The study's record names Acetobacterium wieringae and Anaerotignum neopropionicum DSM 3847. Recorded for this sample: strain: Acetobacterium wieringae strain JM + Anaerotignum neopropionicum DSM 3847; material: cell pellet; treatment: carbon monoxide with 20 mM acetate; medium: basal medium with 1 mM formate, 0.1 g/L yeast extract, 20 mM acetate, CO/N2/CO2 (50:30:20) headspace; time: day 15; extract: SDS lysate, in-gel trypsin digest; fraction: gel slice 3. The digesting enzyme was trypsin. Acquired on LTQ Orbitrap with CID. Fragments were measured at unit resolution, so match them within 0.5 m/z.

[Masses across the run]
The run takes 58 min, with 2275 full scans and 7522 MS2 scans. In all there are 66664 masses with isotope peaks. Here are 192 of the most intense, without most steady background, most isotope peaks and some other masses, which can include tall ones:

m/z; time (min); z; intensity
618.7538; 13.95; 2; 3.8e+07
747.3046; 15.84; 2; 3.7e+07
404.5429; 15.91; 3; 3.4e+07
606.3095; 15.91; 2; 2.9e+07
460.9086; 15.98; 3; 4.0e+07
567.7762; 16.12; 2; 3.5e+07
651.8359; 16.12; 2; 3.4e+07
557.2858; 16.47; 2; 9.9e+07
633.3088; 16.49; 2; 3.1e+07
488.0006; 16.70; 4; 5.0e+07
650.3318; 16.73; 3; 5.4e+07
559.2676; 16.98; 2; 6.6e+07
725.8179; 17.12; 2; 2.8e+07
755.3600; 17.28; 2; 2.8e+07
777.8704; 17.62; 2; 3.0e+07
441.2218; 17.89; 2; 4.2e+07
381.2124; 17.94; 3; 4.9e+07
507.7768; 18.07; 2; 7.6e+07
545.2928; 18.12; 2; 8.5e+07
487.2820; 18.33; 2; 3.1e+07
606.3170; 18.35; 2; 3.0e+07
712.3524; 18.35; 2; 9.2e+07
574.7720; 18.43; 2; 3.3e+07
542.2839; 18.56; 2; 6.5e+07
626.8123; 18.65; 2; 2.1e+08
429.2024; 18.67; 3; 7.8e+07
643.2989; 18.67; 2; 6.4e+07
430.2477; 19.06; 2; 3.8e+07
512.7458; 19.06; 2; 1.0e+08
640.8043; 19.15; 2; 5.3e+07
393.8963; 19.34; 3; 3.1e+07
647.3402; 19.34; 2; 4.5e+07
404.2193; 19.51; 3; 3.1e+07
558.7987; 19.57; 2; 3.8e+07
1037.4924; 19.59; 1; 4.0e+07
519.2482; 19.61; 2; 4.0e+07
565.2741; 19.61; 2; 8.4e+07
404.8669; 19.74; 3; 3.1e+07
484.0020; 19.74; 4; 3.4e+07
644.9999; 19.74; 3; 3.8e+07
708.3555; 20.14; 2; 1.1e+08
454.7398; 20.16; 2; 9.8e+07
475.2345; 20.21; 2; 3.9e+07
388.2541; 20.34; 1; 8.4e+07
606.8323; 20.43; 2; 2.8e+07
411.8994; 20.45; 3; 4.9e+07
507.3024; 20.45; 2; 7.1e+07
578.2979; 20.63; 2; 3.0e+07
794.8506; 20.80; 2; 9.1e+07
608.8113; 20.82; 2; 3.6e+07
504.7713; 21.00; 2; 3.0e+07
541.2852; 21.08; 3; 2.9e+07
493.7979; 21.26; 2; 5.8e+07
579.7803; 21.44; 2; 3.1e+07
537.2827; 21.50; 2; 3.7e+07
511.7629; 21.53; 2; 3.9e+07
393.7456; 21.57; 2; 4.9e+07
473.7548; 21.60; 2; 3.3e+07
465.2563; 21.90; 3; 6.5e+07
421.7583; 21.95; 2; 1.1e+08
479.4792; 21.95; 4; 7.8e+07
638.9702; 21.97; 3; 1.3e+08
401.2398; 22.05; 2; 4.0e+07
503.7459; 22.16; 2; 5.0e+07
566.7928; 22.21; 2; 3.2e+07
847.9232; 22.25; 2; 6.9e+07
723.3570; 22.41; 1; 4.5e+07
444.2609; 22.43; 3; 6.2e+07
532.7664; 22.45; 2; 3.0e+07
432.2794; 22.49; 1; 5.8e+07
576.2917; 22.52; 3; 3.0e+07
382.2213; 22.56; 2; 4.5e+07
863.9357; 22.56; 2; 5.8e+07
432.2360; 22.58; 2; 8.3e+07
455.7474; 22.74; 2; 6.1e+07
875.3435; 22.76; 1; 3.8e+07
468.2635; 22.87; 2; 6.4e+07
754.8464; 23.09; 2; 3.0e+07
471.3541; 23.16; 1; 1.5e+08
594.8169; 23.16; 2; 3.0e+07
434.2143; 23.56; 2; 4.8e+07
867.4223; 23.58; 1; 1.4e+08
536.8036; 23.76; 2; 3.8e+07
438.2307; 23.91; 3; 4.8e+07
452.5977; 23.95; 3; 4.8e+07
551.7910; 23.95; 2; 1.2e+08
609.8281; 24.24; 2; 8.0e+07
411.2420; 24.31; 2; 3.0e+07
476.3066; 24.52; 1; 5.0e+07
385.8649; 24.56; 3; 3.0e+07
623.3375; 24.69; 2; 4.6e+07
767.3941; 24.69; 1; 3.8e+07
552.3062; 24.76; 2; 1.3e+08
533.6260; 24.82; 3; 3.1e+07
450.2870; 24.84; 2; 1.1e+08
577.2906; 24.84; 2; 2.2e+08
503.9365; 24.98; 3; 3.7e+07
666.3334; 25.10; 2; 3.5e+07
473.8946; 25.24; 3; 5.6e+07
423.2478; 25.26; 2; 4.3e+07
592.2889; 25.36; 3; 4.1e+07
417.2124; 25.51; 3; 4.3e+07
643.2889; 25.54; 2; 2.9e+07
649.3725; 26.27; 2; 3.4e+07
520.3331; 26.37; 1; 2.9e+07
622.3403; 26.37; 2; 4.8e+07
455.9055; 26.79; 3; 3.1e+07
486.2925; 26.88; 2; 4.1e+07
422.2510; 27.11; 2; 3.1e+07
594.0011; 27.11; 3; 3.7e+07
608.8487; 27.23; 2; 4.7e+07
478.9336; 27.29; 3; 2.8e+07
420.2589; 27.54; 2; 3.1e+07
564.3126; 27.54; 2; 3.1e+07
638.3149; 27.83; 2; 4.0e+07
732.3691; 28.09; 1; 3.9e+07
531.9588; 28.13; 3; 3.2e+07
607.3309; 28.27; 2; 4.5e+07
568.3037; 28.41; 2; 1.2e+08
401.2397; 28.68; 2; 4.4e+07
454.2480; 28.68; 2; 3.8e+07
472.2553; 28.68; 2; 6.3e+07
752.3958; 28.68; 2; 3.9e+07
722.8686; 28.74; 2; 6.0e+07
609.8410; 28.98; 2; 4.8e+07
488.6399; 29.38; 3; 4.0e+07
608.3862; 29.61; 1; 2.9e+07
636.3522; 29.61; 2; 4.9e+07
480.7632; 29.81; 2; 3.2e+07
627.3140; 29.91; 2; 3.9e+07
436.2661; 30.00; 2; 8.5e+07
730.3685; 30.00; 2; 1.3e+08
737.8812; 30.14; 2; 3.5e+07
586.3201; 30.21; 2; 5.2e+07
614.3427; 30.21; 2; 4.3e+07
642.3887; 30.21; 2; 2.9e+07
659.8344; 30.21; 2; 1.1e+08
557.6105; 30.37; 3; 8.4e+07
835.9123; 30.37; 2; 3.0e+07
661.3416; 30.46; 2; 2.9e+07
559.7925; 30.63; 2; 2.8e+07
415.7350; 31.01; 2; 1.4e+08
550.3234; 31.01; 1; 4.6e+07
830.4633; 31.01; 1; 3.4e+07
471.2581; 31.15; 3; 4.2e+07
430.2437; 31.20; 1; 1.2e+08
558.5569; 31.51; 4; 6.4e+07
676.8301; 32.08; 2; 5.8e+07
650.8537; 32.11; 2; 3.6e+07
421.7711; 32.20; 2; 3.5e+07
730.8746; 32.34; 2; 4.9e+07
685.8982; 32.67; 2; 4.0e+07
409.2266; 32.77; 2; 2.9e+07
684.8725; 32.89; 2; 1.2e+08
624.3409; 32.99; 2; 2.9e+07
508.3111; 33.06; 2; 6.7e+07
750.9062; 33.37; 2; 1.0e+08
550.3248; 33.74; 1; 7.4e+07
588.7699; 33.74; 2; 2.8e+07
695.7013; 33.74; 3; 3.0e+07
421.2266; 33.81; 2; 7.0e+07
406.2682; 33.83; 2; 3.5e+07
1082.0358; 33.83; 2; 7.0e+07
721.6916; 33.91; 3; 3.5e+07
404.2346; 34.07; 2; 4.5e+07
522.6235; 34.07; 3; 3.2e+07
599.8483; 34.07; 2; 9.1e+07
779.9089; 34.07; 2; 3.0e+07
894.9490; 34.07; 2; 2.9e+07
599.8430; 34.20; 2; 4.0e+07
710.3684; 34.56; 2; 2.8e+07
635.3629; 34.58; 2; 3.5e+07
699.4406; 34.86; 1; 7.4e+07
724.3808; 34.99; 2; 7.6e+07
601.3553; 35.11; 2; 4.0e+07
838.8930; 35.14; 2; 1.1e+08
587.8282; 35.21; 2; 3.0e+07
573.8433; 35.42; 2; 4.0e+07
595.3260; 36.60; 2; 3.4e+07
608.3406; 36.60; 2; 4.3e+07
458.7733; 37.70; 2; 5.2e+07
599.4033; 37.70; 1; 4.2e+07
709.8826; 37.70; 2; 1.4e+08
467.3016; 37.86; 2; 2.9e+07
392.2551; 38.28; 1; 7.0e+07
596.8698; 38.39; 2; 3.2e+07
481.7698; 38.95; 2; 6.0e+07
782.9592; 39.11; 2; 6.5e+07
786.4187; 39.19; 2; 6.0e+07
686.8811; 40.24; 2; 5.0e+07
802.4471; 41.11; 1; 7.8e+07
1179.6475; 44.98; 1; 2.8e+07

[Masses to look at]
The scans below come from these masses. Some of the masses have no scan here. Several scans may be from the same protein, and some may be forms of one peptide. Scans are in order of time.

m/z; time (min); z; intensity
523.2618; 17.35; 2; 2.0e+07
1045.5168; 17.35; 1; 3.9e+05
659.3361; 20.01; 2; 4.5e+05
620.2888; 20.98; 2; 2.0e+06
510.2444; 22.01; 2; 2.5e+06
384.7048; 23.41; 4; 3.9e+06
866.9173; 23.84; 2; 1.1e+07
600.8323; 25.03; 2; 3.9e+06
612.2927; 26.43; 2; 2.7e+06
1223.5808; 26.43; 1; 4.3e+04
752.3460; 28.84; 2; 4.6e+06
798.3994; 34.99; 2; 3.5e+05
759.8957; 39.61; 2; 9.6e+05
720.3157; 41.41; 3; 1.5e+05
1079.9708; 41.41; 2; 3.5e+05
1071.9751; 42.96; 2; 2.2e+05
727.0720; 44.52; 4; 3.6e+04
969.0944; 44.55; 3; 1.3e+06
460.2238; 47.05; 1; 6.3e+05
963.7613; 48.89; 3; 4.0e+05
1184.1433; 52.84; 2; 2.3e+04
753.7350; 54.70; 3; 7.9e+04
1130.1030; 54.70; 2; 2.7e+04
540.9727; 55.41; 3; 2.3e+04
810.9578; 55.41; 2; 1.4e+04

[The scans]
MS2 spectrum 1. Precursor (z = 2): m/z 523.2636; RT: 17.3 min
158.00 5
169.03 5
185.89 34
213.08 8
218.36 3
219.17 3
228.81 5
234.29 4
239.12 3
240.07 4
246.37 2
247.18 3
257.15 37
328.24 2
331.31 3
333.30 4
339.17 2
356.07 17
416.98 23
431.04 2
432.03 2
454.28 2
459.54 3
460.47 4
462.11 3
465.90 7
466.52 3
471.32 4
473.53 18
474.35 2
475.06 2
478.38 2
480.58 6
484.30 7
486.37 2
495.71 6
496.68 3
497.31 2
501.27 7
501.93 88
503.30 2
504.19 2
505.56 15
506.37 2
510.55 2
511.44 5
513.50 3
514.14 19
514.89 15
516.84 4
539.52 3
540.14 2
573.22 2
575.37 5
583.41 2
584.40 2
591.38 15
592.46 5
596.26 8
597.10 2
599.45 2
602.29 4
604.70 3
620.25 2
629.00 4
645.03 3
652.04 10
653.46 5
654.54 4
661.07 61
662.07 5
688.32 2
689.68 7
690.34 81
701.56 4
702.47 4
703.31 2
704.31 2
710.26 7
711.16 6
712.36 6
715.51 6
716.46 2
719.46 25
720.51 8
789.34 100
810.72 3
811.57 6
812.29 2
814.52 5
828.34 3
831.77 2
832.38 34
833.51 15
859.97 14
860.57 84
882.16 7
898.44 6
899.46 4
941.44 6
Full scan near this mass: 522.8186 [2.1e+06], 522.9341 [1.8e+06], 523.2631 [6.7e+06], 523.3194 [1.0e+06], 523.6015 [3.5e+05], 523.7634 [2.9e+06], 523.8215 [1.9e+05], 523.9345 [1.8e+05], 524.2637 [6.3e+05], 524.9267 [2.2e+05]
Matches:
#1 NAAVDDELAK 0.99
Protein: Phage shock protein A (pspA_2, A0A1F2PGN6, Acetobacterium wieringae)
Fragment assignments: a2 at 158.00, b2-NH3 at 169.03, b2 at 185.89, b3-H2O at 239.12, b3-NH3 at 240.07, b3 at 257.15, y3 at 331.31, b4-NH3 at 339.17, b4 at 356.07, precursor-H2O²⁺ at 514.14, y5 at 575.37, y6 at 690.34, y7 at 789.34, b8 at 828.34, y8 at 860.57

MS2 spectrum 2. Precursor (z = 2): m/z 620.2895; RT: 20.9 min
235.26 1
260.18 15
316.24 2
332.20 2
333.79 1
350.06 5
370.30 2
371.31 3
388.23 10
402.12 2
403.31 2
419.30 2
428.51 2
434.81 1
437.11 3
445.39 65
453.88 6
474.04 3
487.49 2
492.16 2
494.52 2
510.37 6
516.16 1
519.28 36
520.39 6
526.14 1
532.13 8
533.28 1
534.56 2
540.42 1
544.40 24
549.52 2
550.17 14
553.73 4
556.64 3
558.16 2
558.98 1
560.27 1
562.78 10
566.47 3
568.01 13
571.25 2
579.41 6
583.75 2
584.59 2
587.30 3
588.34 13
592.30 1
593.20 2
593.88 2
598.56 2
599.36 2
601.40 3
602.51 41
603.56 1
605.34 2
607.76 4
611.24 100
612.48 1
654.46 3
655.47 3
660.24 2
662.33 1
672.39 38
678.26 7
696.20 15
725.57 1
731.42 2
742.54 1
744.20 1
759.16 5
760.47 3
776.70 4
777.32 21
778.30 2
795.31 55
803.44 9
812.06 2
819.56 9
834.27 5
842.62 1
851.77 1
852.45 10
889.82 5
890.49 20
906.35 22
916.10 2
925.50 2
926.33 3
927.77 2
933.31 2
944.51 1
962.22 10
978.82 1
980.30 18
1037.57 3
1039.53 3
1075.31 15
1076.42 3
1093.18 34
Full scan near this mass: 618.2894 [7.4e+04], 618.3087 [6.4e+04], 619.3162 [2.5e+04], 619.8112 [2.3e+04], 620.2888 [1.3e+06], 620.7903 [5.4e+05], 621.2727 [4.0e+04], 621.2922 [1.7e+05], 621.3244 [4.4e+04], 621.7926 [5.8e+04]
Matches:
#1 DSM(+15.99)SMQVGQLK 0.99
Protein: Phage shock protein A (pspA_2, A0A1F2PGN6, Acetobacterium wieringae)
Fragment assignments: y2 at 260.18, b3-H2O at 332.20, b3 at 350.06, y3-NH3 at 371.31, y3 at 388.23, b4 at 437.11, y4 at 445.39, y9²⁺ at 519.28, y5 at 544.40, b5-H2O at 550.17, y10²⁺ at 562.78, precursor-H2O²⁺ at 611.24, y6-H2O at 654.46, y6 at 672.39, b6-H2O at 678.26, b6 at 696.20, b7-H2O at 777.32, b7 at 795.31, y7 at 803.44, b8-H2O at 834.27, b8 at 852.45, y8 at 890.49, b9 at 980.30, y9 at 1037.57

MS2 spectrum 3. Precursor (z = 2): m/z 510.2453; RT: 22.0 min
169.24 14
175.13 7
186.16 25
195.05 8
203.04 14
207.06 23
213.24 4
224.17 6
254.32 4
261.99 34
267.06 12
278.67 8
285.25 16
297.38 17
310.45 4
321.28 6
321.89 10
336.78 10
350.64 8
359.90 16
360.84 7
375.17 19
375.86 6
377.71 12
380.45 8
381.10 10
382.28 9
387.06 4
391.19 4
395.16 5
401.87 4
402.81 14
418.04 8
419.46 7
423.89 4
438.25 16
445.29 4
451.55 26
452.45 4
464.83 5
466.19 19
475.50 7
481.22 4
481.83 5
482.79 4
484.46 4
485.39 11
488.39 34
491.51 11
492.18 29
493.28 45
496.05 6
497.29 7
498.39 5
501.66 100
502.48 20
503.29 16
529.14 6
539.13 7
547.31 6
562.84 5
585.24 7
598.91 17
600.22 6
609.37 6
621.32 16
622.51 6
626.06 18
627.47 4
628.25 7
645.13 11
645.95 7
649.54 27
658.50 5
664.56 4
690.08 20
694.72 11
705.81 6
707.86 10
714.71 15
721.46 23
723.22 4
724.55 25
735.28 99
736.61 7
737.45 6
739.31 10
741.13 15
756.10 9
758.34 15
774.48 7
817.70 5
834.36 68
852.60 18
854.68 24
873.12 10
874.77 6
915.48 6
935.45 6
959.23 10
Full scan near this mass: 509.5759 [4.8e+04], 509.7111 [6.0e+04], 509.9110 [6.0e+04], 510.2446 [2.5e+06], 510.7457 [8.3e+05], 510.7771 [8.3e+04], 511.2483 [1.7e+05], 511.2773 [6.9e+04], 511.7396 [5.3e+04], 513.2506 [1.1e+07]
Matches:
#1 ANVNDMLDK 0.99
Protein: Phage shock protein A (pspA_2, A0A1F2PGN6, Acetobacterium wieringae)
Fragment assignments: b2 at 186.16, y2 at 261.99, b3-H2O at 267.06, b3 at 285.25, y3 at 375.17, b4-H2O at 381.10, precursor-H2O²⁺ at 501.66, y5 at 621.32, y5+i at 622.51, b6-NH3 at 628.25, b6 at 645.13, y6 at 735.28, b7 at 758.34, y7 at 834.36

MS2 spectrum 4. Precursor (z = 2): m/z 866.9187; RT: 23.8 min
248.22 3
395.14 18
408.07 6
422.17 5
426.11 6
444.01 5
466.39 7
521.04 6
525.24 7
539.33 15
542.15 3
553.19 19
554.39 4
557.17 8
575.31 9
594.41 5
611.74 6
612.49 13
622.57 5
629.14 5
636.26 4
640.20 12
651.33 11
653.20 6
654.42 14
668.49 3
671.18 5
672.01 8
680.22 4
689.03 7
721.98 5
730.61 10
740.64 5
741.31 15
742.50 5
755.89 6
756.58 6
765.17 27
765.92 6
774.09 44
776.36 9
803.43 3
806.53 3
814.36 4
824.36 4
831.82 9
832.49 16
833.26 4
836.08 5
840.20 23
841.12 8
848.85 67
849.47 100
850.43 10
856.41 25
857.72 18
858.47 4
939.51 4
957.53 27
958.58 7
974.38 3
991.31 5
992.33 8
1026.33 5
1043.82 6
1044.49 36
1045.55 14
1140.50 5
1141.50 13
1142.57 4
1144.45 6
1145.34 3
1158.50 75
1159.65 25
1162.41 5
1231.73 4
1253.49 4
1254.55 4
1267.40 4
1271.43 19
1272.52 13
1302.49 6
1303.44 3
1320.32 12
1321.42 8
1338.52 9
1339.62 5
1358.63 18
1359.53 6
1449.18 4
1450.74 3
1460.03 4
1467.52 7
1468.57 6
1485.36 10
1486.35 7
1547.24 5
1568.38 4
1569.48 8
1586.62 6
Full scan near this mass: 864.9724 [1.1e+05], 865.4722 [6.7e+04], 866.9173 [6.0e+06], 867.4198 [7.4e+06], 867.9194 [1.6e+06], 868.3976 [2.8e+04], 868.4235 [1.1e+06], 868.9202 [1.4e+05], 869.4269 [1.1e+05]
Matches:
#1 SVSTSLNSTDSTSAFTK 0.99
Protein: Phage shock protein A (pspA_2, A0A1F2PGN6, Acetobacterium wieringae)
Fragment assignments: y2 at 248.22, y3 at 395.14, y4 at 466.39, y5 at 553.19, y5+i at 554.39, b6-H2O at 557.17, b6 at 575.31, y6 at 654.42, y14²⁺ at 730.61, y7 at 741.31, y7+i at 742.50, y15²⁺ at 774.09, b8 at 776.36, a9 at 849.47, y8 at 856.41, precursor-H2O²⁺ at 857.72, y9-H2O at 939.51, y9 at 957.53, y9+i at 958.58, b10-H2O at 974.38, b10 at 992.33, y10 at 1044.49, y10+i at 1045.55, y11-H2O at 1140.50, y11-NH3 at 1141.50, y11-NH3+i at 1142.57, y11 at 1158.50, y11+i at 1159.65, b12-H2O at 1162.41, y12-H2O at 1253.49, y12-NH3 at 1254.55, b13 at 1267.40, y12 at 1271.43, y12+i at 1272.52, b14 at 1338.52, b14+i at 1339.62, y13 at 1358.63, y13+i at 1359.53, b15-H2O at 1467.52, b16 at 1586.62

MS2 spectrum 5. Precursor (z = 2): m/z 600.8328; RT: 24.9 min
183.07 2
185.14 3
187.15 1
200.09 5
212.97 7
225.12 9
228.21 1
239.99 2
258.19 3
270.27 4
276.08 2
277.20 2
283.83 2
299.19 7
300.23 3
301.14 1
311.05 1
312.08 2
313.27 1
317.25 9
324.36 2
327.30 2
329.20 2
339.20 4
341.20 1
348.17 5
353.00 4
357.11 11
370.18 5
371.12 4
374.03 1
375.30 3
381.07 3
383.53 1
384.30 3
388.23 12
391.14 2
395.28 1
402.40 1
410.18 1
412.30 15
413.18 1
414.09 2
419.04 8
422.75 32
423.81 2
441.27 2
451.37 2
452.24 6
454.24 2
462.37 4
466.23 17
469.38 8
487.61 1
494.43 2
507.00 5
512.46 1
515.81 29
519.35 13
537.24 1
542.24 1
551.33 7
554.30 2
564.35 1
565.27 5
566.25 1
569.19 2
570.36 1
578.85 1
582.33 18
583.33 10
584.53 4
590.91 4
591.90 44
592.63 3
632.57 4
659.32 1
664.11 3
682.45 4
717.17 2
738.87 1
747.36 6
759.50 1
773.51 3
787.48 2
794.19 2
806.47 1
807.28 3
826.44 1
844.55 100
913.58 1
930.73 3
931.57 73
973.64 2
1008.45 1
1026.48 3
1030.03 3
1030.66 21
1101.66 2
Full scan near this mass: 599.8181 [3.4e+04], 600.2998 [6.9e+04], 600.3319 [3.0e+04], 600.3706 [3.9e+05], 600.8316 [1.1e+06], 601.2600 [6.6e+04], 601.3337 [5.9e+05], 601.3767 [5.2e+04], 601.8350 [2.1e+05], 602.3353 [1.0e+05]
Matches:
#1 VAVSPDLGSVTR 0.99
Protein: Ribose-phosphate pyrophosphokinase (prs_2, A0A136WBG1, Anaerotignum neopropionicum)
Fragment assignments: y2-H2O at 258.19, b3 at 270.27, b4-H2O at 339.20, y3 at 375.30, y8²⁺ at 422.75, b5 at 454.24, y4 at 462.37, y9²⁺ at 466.23, y10²⁺ at 515.81, y5 at 519.35, precursor-H2O²⁺ at 591.90, y6 at 632.57, b7 at 682.45, y8 at 844.55, y9 at 931.57, b11 at 1026.48, y10 at 1030.66, y11 at 1101.66

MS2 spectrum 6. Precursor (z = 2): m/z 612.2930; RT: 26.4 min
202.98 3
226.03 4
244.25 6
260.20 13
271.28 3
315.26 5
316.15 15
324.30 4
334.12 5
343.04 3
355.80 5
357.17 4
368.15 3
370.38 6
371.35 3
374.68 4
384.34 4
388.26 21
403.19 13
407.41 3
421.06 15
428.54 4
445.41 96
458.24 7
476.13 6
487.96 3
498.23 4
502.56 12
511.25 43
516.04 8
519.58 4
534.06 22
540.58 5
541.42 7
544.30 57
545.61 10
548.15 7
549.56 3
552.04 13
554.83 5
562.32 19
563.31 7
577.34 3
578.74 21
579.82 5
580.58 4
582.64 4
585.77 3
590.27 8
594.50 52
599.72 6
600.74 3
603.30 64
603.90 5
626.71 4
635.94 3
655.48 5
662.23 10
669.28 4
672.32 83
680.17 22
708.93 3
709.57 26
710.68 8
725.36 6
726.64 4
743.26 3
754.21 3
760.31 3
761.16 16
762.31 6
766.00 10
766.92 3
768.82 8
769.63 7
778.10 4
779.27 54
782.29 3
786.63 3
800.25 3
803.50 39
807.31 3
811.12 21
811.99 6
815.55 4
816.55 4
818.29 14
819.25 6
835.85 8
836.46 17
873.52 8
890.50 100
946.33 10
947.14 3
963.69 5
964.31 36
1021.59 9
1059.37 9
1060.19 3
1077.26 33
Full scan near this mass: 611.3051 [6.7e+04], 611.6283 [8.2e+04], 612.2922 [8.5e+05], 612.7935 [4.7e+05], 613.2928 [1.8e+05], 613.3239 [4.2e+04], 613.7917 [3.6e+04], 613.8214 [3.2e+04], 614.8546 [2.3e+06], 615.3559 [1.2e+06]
Relative to scan 2, this peptide measures about 15.99 Da lighter. The peaks in common include that scan's y2, y3, y5, y6, y7 and y8. Moved by the same mass: that scan's b3 to 334.12, b4 to 421.06, b6 to 680.17, b7 to 779.27, b9 to 964.31.
Matches:
#1 DSMSMQVGQLK 0.99
Protein: Phage shock protein A (pspA_2, A0A1F2PGN6, Acetobacterium wieringae)
Fragment assignments: b2 at 202.98, y2 at 260.20, b3-H2O at 316.15, b3 at 334.12, y3 at 388.26, b4-H2O at 403.19, b4 at 421.06, y4 or y8²⁺ at 445.41, y9²⁺ at 511.25, b5-H2O at 534.06, y5 at 544.30, b5 at 552.04, precursor-H2O²⁺ at 603.30, b6-H2O at 662.23, y6 at 672.32, b6 at 680.17, b7-H2O at 761.16, b7 at 779.27, y7 at 803.50, b8-H2O at 818.29, y8 at 890.50, b9-H2O at 946.33, b9-H2O+i at 947.14, b9 at 964.31, y9 at 1021.59, b10-H2O at 1059.37, b10-H2O+i at 1060.19

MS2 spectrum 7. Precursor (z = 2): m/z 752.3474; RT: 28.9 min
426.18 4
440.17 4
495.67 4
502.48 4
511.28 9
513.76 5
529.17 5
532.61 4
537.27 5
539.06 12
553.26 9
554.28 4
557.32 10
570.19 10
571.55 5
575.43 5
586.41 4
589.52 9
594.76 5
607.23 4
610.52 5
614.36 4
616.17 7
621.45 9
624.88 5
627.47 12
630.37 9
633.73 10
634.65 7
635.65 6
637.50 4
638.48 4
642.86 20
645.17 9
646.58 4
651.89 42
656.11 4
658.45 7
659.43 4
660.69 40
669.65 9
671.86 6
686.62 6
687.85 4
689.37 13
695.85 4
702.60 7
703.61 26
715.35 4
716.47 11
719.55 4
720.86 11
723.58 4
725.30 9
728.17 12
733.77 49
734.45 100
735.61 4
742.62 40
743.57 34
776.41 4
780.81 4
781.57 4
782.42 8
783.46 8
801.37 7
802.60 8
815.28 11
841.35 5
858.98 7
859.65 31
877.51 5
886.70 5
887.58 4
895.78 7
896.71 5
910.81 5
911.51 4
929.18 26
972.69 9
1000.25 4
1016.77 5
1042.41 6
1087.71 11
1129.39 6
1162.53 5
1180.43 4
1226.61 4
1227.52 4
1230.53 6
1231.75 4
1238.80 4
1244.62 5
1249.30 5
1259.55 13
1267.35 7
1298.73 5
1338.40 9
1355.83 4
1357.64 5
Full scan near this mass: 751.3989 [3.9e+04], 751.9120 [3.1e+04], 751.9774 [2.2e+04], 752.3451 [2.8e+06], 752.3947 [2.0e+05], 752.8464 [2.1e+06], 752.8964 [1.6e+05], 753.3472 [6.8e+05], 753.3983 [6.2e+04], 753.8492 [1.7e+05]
Against scan 4, this peptide measures about 229.14 Da lighter. Shared peaks include that scan's b8 and b14. Moved by the same mass: scan 4's y9 to 728.17 (y7 here), y10 to 815.28 (y8 here), y11 to 929.18 (y9 here), y12 to 1042.41 (y10 here), y13 to 1129.39 (y11 here).
Matches:
#1 SVSTSLNSTDSTSAF 0.99
Protein: Phage shock protein A (pspA_2, A0A1F2PGN6, Acetobacterium wieringae)
Fragment assignments: b6-H2O at 557.32, b7 at 689.37, y7 at 728.17, b8 at 776.41, y8 at 815.28, b9 at 877.51, y9 at 929.18, y10 at 1042.41, y11 at 1129.39, b12-H2O at 1162.53, b12 at 1180.43, y12 at 1230.53, b14 at 1338.40

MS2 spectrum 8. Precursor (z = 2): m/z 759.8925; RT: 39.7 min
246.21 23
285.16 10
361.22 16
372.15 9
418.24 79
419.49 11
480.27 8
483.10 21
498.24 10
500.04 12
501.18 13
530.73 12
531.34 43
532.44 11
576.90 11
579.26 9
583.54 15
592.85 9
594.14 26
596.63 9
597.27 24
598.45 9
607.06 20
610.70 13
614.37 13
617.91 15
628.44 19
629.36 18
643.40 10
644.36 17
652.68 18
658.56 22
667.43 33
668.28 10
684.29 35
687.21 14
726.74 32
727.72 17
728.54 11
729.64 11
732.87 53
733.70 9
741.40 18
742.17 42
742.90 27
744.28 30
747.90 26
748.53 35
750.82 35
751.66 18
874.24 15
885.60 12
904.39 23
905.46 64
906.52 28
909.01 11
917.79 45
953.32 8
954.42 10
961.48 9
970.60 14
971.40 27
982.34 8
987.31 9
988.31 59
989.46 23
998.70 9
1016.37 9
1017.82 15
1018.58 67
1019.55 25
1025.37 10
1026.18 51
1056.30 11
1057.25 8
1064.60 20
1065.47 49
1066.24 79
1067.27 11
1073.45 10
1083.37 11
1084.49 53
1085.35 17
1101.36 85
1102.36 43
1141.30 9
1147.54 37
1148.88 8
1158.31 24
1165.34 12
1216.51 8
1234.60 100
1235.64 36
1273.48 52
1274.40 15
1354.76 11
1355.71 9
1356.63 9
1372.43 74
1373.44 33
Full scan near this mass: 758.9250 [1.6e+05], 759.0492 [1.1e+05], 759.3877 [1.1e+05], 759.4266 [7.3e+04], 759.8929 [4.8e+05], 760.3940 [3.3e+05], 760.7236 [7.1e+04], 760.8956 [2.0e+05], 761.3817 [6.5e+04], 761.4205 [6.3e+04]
Matches:
#1 ANVSEIM(+15.99)NIIGDVK 0.99
Protein: Ribose-phosphate pyrophosphokinase (prs_2, A0A136WBG1, Anaerotignum neopropionicum)
Fragment assignments: y2 at 246.21, b3 at 285.16, y3 at 361.22, b4 at 372.15, y4 at 418.24, b5-H2O at 483.10, b5 at 501.18, y5 at 531.34, y5+i at 532.44, b6-NH3 at 597.27, b6-NH3+i at 598.45, b6 at 614.37, y11²⁺ at 617.91, y6 at 644.36, y12²⁺ at 667.43, y7-NH3 at 741.40, b7-NH3 at 744.28, precursor-H2O²⁺ at 750.82, y8 at 905.46, y8+i at 906.52, b9-NH3 at 971.40, b9 at 988.31, b9+i at 989.46, y9 at 1018.58, y9+i at 1019.55, b10 at 1101.36, b10+i at 1102.36, y10 at 1147.54, y11 at 1234.60, y11+i at 1235.64, b12 at 1273.48, b12+i at 1274.40

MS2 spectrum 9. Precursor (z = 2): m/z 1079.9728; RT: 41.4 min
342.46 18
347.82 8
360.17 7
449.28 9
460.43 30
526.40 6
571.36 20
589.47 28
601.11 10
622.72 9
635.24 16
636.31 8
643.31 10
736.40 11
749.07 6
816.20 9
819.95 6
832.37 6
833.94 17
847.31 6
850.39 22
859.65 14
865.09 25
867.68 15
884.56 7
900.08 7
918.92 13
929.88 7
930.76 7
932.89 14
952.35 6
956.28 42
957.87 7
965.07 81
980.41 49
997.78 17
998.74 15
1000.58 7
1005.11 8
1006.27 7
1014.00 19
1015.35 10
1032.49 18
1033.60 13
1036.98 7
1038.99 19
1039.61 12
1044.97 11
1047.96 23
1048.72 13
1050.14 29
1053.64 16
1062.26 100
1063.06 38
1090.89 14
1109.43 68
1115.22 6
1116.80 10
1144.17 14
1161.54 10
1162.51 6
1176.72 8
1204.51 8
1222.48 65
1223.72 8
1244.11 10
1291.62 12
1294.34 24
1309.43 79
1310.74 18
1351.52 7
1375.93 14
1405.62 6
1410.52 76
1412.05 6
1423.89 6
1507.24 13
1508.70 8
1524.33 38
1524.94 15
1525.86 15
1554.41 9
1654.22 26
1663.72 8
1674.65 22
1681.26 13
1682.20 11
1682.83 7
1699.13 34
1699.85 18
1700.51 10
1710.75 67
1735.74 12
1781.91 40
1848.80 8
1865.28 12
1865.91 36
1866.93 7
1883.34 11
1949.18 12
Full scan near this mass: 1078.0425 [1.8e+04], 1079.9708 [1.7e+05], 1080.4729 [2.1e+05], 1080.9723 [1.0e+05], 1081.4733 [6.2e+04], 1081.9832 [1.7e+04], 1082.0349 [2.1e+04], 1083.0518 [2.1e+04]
Matches:
#1 TEM(+15.99)AGENTSLEDEFEALEK 0.99
Protein: Phage shock protein A (pspA_2, A0A1F2PGN6, Acetobacterium wieringae)
Fragment assignments: b3-H2O at 360.17, b4 at 449.28, y4 at 460.43, y5 at 589.47, b6 at 635.24, b6+i at 636.31, y6 at 736.40, b7 at 749.07, b8-H2O at 832.37, y7-H2O at 847.31, b8 at 850.39, y17²⁺ at 965.07, y8 at 980.41, b10-H2O at 1032.49, b10-H2O+i at 1033.60, y9 at 1109.43, b11-H2O at 1161.54, y10-H2O at 1204.51, y10 at 1222.48, y11-H2O at 1291.62, b12 at 1294.34, y11 at 1309.43, b13-H2O at 1405.62, y12 at 1410.52, y13 at 1524.33, y15 at 1710.75, y16 at 1781.91

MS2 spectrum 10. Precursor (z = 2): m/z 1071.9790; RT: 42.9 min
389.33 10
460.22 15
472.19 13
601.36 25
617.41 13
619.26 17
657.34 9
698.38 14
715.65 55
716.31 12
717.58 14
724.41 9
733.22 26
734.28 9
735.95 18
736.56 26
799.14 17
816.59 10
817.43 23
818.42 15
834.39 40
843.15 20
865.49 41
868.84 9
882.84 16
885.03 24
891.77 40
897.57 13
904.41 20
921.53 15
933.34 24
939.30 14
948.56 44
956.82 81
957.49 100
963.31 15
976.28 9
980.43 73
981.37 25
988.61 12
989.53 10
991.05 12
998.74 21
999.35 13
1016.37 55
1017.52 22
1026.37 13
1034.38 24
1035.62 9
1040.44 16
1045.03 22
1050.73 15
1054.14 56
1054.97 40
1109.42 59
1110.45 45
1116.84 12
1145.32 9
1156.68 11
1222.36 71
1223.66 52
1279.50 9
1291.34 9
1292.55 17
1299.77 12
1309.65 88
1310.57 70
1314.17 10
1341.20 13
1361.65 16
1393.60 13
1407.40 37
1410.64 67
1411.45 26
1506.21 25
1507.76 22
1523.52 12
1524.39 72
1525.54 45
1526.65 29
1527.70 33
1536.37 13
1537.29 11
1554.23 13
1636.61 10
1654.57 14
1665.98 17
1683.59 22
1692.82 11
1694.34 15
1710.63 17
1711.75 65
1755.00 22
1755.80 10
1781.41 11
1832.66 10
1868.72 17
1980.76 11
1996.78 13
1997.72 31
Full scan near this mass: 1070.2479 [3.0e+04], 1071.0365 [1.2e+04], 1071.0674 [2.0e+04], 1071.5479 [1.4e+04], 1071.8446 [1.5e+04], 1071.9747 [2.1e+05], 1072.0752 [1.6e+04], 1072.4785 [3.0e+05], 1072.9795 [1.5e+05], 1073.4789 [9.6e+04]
Against scan 9, this peptide measures about 15.99 Da lighter. Recurring here: scan 9's y6, y8, y9, y10, y11, y12, y13 and y15. Shifted by that mass, divided by the ion's charge: that scan's b6 to 619.26, b7 to 733.22, b8 to 834.39, y17²⁺ to 956.82.
Matches:
#1 TEMAGENTSLEDEFEALEK 0.99
Protein: Phage shock protein A (pspA_2, A0A1F2PGN6, Acetobacterium wieringae)
Fragment assignments: y3 at 389.33, y4 at 460.22, b5-H2O at 472.19, b6 at 619.26, b7-NH3 at 716.31, b7 at 733.22, b7+i at 734.28, y6 at 736.56, b8-NH3 at 817.43, b8-NH3+i at 818.42, b8 at 834.39, y7 at 865.49, y16²⁺ at 891.77, b9-NH3 at 904.41, b9 at 921.53, y17²⁺ at 956.82, y8-NH3 at 963.31, y8 at 980.43, y8+i at 981.37, b10-H2O at 1016.37, b10-H2O+i at 1017.52, b10 at 1034.38, y9 at 1109.42, y9+i at 1110.45, b11-H2O at 1145.32, y10 at 1222.36, y11-NH3 at 1292.55, y11 at 1309.65, y11+i at 1310.57, y12-NH3 at 1393.60, b13 at 1407.40, y12 at 1410.64, y12+i at 1411.45, y13 at 1524.39, y13+i at 1525.54, y14-NH3 at 1636.61, b15 at 1683.59, y15-H2O at 1692.82, y15 at 1710.63, b18 at 1996.78

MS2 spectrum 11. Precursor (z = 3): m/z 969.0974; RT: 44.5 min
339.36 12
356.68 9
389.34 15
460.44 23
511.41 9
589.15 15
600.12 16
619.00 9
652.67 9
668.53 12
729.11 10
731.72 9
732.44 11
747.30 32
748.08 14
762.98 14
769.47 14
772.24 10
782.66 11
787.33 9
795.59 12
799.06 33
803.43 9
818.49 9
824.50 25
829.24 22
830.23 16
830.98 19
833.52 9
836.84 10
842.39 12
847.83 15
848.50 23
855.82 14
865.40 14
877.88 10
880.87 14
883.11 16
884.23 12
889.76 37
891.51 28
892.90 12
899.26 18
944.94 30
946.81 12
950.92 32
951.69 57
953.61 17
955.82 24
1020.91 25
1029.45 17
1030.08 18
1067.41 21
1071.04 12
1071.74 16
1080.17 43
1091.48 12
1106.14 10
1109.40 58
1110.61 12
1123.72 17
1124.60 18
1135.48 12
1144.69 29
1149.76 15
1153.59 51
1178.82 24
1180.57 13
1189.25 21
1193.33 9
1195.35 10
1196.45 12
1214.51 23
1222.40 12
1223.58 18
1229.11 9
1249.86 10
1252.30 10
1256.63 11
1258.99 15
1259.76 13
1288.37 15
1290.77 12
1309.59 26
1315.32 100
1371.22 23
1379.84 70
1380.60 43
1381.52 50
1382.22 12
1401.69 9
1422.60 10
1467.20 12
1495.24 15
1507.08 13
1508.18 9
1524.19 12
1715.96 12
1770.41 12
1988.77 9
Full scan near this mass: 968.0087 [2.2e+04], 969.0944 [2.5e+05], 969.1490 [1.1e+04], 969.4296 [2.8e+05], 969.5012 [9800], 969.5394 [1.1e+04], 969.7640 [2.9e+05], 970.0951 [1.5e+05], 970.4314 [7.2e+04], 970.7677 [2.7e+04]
Compared with scan 9, the neutral mass is about 746.34 Da heavier. The peaks in common include scan 9's y5, y9 and y11. Moved by the same mass: that scan's b6 to 1381.52 (b13 here).
Matches:
#1 EAEAQAFTEM(+15.99)AGENTSLEDEFEALEK 0.99
Protein: Phage shock protein A (pspA_2, A0A1F2PGN6, Acetobacterium wieringae)
Fragment assignments: y3 at 389.34, y5 at 589.15, b7 at 747.30, y13²⁺ at 762.98, b15²⁺ at 799.06, b16-H2O²⁺ at 833.52, b16²⁺ at 842.39, y15²⁺ at 855.82, y7 at 865.40, b17-H2O²⁺ at 889.76, y16²⁺ at 891.51, y18²⁺ at 1029.45, y19-H2O²⁺ at 1071.04, y19²⁺ at 1080.17, y9-H2O at 1091.48, y9 at 1109.40, y20²⁺ at 1153.59, y21²⁺ at 1189.25, b22-H2O²⁺ at 1214.51, b22²⁺ at 1223.58, b23²⁺ at 1258.99, y11 at 1309.59, b24²⁺ at 1315.32, b25-H2O²⁺ at 1371.22, b25²⁺ or y25-H2O²⁺ at 1379.84, b13 at 1381.52

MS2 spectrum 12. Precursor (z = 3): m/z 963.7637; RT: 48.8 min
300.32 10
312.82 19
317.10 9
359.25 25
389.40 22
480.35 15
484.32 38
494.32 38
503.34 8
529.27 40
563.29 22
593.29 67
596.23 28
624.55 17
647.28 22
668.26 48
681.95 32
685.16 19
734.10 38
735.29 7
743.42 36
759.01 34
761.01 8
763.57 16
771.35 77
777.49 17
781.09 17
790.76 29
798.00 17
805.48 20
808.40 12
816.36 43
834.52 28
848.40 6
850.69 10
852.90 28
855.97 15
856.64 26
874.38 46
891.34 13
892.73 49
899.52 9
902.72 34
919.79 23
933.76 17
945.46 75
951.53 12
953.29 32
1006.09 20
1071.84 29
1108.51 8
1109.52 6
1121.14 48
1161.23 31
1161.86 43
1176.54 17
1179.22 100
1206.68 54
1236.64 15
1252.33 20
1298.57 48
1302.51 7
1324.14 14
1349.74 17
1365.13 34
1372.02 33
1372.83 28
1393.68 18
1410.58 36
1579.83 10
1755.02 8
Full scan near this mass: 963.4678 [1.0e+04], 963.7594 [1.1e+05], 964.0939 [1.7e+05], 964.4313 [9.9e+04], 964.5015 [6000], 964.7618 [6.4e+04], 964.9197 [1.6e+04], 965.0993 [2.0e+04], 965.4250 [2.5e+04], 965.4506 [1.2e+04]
Compared with scan 11, the neutral mass is about 16.00 Da lighter. Shared peaks include that scan's y15²⁺. Shifted by that mass, divided by the ion's charge: that scan's b15²⁺ to 790.76, b16²⁺ to 834.52, y19²⁺ to 1071.84.
Matches:
#1 EAEAQAFTEMAGENTSLEDEFEALEK 0.90
Protein: Phage shock protein A (pspA_2, A0A1F2PGN6, Acetobacterium wieringae)
Fragment assignments: b5 at 529.27, b15²⁺ at 790.76, b16²⁺ at 834.52, y15²⁺ at 855.97, y16²⁺ or b17²⁺ at 891.34, y19²⁺ at 1071.84, b10 at 1108.51, b11 at 1179.22, b22-H2O²⁺ at 1206.68, b24-H2O²⁺ at 1298.57, b25²⁺ at 1372.02, y12 at 1410.58

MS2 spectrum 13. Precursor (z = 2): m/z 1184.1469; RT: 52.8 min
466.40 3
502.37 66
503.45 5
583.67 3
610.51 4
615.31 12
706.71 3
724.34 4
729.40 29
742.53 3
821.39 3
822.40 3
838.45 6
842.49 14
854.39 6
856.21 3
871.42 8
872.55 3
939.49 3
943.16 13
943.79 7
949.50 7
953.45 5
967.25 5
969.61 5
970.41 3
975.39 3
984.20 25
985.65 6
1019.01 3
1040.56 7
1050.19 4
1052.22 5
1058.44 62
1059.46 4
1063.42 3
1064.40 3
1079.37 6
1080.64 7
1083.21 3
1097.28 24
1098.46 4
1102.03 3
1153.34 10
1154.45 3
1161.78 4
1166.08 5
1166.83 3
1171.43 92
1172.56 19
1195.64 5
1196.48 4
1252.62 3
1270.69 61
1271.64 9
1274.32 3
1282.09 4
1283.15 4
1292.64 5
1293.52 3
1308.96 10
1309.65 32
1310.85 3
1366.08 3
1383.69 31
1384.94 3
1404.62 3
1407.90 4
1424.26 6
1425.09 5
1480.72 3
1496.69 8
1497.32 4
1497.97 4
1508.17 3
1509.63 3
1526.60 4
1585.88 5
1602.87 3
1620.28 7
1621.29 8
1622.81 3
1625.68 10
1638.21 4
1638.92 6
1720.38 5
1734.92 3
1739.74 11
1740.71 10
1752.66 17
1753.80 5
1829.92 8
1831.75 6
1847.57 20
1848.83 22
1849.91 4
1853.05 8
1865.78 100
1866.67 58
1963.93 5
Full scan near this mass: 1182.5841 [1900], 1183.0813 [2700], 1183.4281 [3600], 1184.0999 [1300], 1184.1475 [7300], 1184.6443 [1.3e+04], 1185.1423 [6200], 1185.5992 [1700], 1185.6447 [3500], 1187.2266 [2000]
Matches:
#1 IQDSAINELLVLDTINLPEEK 0.90
Protein: Ribose-phosphate pyrophosphokinase (prs_2, A0A136WBG1, Anaerotignum neopropionicum)
Fragment assignments: y4 at 502.37, y4+i at 503.45, y5 at 615.31, b7-H2O at 724.34, y6 at 729.40, y7 at 842.49, b8-NH3 at 854.39, b8 at 871.42, b8+i at 872.55, y8 at 943.16, b9-NH3 at 967.25, b9 at 984.20, y9 at 1058.44, y9+i at 1059.46, b10-H2O at 1079.37, b10 at 1097.28, b10+i at 1098.46, y10 at 1171.43, y10+i at 1172.56, y11-H2O at 1252.62, y11 at 1270.69, y11+i at 1271.64, b12-NH3 at 1292.64, b12-NH3+i at 1293.52, b12 at 1309.65, y12 at 1383.69, y13 at 1496.69, y14 at 1625.68, b15 at 1638.92, b16-H2O at 1734.92, y15 at 1739.74, y15+i at 1740.71, b16 at 1752.66, b16+i at 1753.80, b17-NH3 at 1848.83, b17-NH3+i at 1849.91, y16 at 1853.05, b17 at 1865.78, b17+i at 1866.67

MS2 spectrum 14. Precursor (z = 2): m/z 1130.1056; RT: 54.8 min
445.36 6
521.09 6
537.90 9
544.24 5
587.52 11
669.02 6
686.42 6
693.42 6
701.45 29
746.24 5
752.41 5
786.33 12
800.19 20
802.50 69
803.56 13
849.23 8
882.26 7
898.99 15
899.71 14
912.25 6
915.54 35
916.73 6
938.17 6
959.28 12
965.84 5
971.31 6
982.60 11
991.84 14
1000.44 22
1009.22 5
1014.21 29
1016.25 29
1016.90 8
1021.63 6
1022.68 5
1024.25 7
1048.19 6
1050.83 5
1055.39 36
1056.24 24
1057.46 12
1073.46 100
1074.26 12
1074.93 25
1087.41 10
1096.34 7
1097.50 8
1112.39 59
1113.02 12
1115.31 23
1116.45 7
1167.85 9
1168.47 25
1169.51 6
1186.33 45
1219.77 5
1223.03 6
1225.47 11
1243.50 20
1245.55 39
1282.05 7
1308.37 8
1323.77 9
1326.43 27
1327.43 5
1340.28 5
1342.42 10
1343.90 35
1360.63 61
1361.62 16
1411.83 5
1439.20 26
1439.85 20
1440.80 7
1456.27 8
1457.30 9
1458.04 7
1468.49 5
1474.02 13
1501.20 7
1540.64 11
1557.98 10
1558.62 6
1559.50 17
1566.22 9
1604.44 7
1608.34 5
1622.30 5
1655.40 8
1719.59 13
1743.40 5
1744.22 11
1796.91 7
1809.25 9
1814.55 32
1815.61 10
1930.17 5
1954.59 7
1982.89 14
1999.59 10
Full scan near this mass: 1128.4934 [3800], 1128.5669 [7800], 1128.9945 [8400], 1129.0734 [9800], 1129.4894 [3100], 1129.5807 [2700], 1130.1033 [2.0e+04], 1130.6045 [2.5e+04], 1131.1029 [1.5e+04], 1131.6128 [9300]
Matches:
#1 VILVDDMIDTAGTITNAANALK 0.99
Protein: Ribose-phosphate pyrophosphokinase (prs_2, A0A136WBG1, Anaerotignum neopropionicum)
Fragment assignments: y4 at 445.36, y7 at 701.45, b7 at 786.33, y8 at 802.50, y8+i at 803.56, y9 at 915.54, y9+i at 916.73, b9 at 1014.21, y10 at 1016.25, y11 at 1073.46, a10 at 1087.41, b10-H2O at 1097.50, b10 at 1115.31, b10+i at 1116.45, b11-H2O at 1168.47, b11-H2O+i at 1169.51, b11 at 1186.33, b12-H2O at 1225.47, b12 at 1243.50, y13 at 1245.55, b13-H2O at 1326.43, b13-H2O+i at 1327.43, y14 at 1360.63, y14+i at 1361.62, b15-H2O at 1540.64, b15 at 1558.62, y17 at 1719.59, b18-H2O at 1796.91, b18 at 1814.55, b18+i at 1815.61, b20-NH3 at 1982.89

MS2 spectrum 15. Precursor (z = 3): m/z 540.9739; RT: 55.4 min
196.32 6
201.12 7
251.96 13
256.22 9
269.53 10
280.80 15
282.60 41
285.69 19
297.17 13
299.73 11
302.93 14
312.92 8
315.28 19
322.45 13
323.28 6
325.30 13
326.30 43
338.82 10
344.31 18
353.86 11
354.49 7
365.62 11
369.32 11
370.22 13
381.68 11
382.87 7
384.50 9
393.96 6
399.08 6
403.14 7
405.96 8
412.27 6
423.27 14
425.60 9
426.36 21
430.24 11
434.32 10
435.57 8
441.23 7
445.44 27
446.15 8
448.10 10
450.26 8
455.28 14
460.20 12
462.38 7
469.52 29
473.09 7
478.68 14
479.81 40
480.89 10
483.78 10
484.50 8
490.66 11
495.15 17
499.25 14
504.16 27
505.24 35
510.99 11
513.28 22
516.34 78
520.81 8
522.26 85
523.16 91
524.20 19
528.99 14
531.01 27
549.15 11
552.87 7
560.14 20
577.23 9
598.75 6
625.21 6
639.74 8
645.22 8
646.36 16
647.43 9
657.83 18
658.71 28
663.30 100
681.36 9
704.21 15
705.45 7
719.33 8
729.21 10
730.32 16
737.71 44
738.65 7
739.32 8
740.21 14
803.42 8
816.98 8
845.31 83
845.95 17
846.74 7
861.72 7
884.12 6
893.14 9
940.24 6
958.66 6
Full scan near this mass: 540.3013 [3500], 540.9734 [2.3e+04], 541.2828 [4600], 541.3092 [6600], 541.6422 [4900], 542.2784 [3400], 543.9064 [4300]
Matches:
#1 IVM(+15.99)VTVADIFANALK 0.90
Protein: Ribose-phosphate pyrophosphokinase (prs_2, A0A136WBG1, Anaerotignum neopropionicum)
Fragment assignments: b7²⁺ at 365.62, b8²⁺ at 423.27, b4-H2O at 441.23, y8²⁺ at 446.15, b9²⁺ at 479.81, y5 at 516.34, b5 at 560.14, y6-H2O at 645.22, y6 at 663.30, b13²⁺ at 681.36, b7 at 730.32, b14²⁺ at 737.71, b8 at 845.31

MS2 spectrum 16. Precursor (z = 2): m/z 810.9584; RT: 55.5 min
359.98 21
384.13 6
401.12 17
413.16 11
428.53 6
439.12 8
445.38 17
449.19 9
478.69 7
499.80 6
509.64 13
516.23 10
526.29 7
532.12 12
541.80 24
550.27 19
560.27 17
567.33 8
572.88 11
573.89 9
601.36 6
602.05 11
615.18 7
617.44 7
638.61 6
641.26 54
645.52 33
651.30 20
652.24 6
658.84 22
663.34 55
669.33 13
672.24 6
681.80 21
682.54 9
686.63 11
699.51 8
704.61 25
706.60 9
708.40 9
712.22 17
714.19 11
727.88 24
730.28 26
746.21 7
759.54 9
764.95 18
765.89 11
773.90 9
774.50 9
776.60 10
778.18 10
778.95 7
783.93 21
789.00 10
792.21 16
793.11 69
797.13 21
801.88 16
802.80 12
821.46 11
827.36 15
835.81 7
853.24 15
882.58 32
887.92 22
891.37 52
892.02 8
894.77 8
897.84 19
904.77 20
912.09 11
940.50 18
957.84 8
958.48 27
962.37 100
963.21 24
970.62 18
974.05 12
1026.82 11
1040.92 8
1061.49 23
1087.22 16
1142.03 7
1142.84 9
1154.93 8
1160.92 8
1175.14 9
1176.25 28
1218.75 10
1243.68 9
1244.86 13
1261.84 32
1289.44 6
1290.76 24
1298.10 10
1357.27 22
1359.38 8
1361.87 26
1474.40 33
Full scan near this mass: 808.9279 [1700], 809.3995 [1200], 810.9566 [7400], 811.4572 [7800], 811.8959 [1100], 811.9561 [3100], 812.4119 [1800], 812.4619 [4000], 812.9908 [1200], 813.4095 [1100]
Same neutral mass as scan 15, at another charge and at about the same time. Recurring here: that scan's b5, b7, y5 and y6.
Matches:
#1 IVM(+15.99)VTVADIFANALK 0.99
Protein: Ribose-phosphate pyrophosphokinase (prs_2, A0A136WBG1, Anaerotignum neopropionicum)
Fragment assignments: b3 at 359.98, y5 at 516.23, a5 at 532.12, b5 at 560.27, b6-H2O at 641.26, y6 at 663.34, b7-H2O at 712.22, b7 at 730.28, precursor-H2O²⁺ at 801.88, b8-H2O at 827.36, y8 at 891.37, b9-H2O at 940.50, b9 at 958.48, y9 at 962.37, y9+i at 963.21, y10 at 1061.49, y12 at 1261.84, b12 at 1290.76

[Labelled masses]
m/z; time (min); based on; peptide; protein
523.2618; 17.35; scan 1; NAAVDDELAK; Phage shock protein A (A0A1F2PGN6)
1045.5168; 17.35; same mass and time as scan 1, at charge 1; NAAVDDELAK; Phage shock protein A (A0A1F2PGN6)
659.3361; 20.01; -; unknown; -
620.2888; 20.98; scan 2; DSM(+15.99)SMQVGQLK; Phage shock protein A (A0A1F2PGN6)
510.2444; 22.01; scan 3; ANVNDMLDK; Phage shock protein A (A0A1F2PGN6)
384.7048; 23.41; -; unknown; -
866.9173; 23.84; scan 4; SVSTSLNSTDSTSAFTK; Phage shock protein A (A0A1F2PGN6)
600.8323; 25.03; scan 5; VAVSPDLGSVTR; Ribose-phosphate pyrophosphokinase (A0A136WBG1)
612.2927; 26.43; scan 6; DSMSMQVGQLK; Phage shock protein A (A0A1F2PGN6)
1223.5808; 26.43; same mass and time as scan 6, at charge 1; DSMSMQVGQLK; Phage shock protein A (A0A1F2PGN6)
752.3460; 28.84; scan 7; SVSTSLNSTDSTSAF; Phage shock protein A (A0A1F2PGN6)
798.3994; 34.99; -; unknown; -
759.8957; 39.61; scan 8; ANVSEIM(+15.99)NIIGDVK; Ribose-phosphate pyrophosphokinase (A0A136WBG1)
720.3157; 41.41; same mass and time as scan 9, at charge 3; TEM(+15.99)AGENTSLEDEFEALEK; Phage shock protein A (A0A1F2PGN6)
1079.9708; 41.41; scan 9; TEM(+15.99)AGENTSLEDEFEALEK; Phage shock protein A (A0A1F2PGN6)
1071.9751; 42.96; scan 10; TEMAGENTSLEDEFEALEK; Phage shock protein A (A0A1F2PGN6)
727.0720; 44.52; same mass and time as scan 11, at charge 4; EAEAQAFTEM(+15.99)AGENTSLEDEFEALEK; Phage shock protein A (A0A1F2PGN6)
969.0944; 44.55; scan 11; EAEAQAFTEM(+15.99)AGENTSLEDEFEALEK; Phage shock protein A (A0A1F2PGN6)
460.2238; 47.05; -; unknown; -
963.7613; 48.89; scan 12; EAEAQAFTEMAGENTSLEDEFEALEK; Phage shock protein A (A0A1F2PGN6)
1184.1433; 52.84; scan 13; IQDSAINELLVLDTINLPEEK; Ribose-phosphate pyrophosphokinase (A0A136WBG1)
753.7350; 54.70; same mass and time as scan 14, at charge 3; VILVDDMIDTAGTITNAANALK; Ribose-phosphate pyrophosphokinase (A0A136WBG1)
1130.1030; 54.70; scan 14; VILVDDMIDTAGTITNAANALK; Ribose-phosphate pyrophosphokinase (A0A136WBG1)
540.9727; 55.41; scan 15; IVM(+15.99)VTVADIFANALK; Ribose-phosphate pyrophosphokinase (A0A136WBG1)
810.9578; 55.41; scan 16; IVM(+15.99)VTVADIFANALK; Ribose-phosphate pyrophosphokinase (A0A136WBG1)

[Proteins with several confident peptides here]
- Scans 1, 2, 3, 4, 6, 7, 9, 10, 11 and 12: 7 peptides of Phage shock protein A (pspA_2, A0A1F2PGN6, Acetobacterium wieringae). These scans cover residues 13-21, 109-119, 151-167 and 179-214 of its 222 residues.
- Scans 5, 8, 13, 14, 15 and 16: 5 peptides of Ribose-phosphate pyrophosphokinase (prs_2, A0A136WBG1, Anaerotignum neopropionicum). These scans cover residues 172-183, 205-218, 222-243, 267-287 and 292-306 of its 319 residues.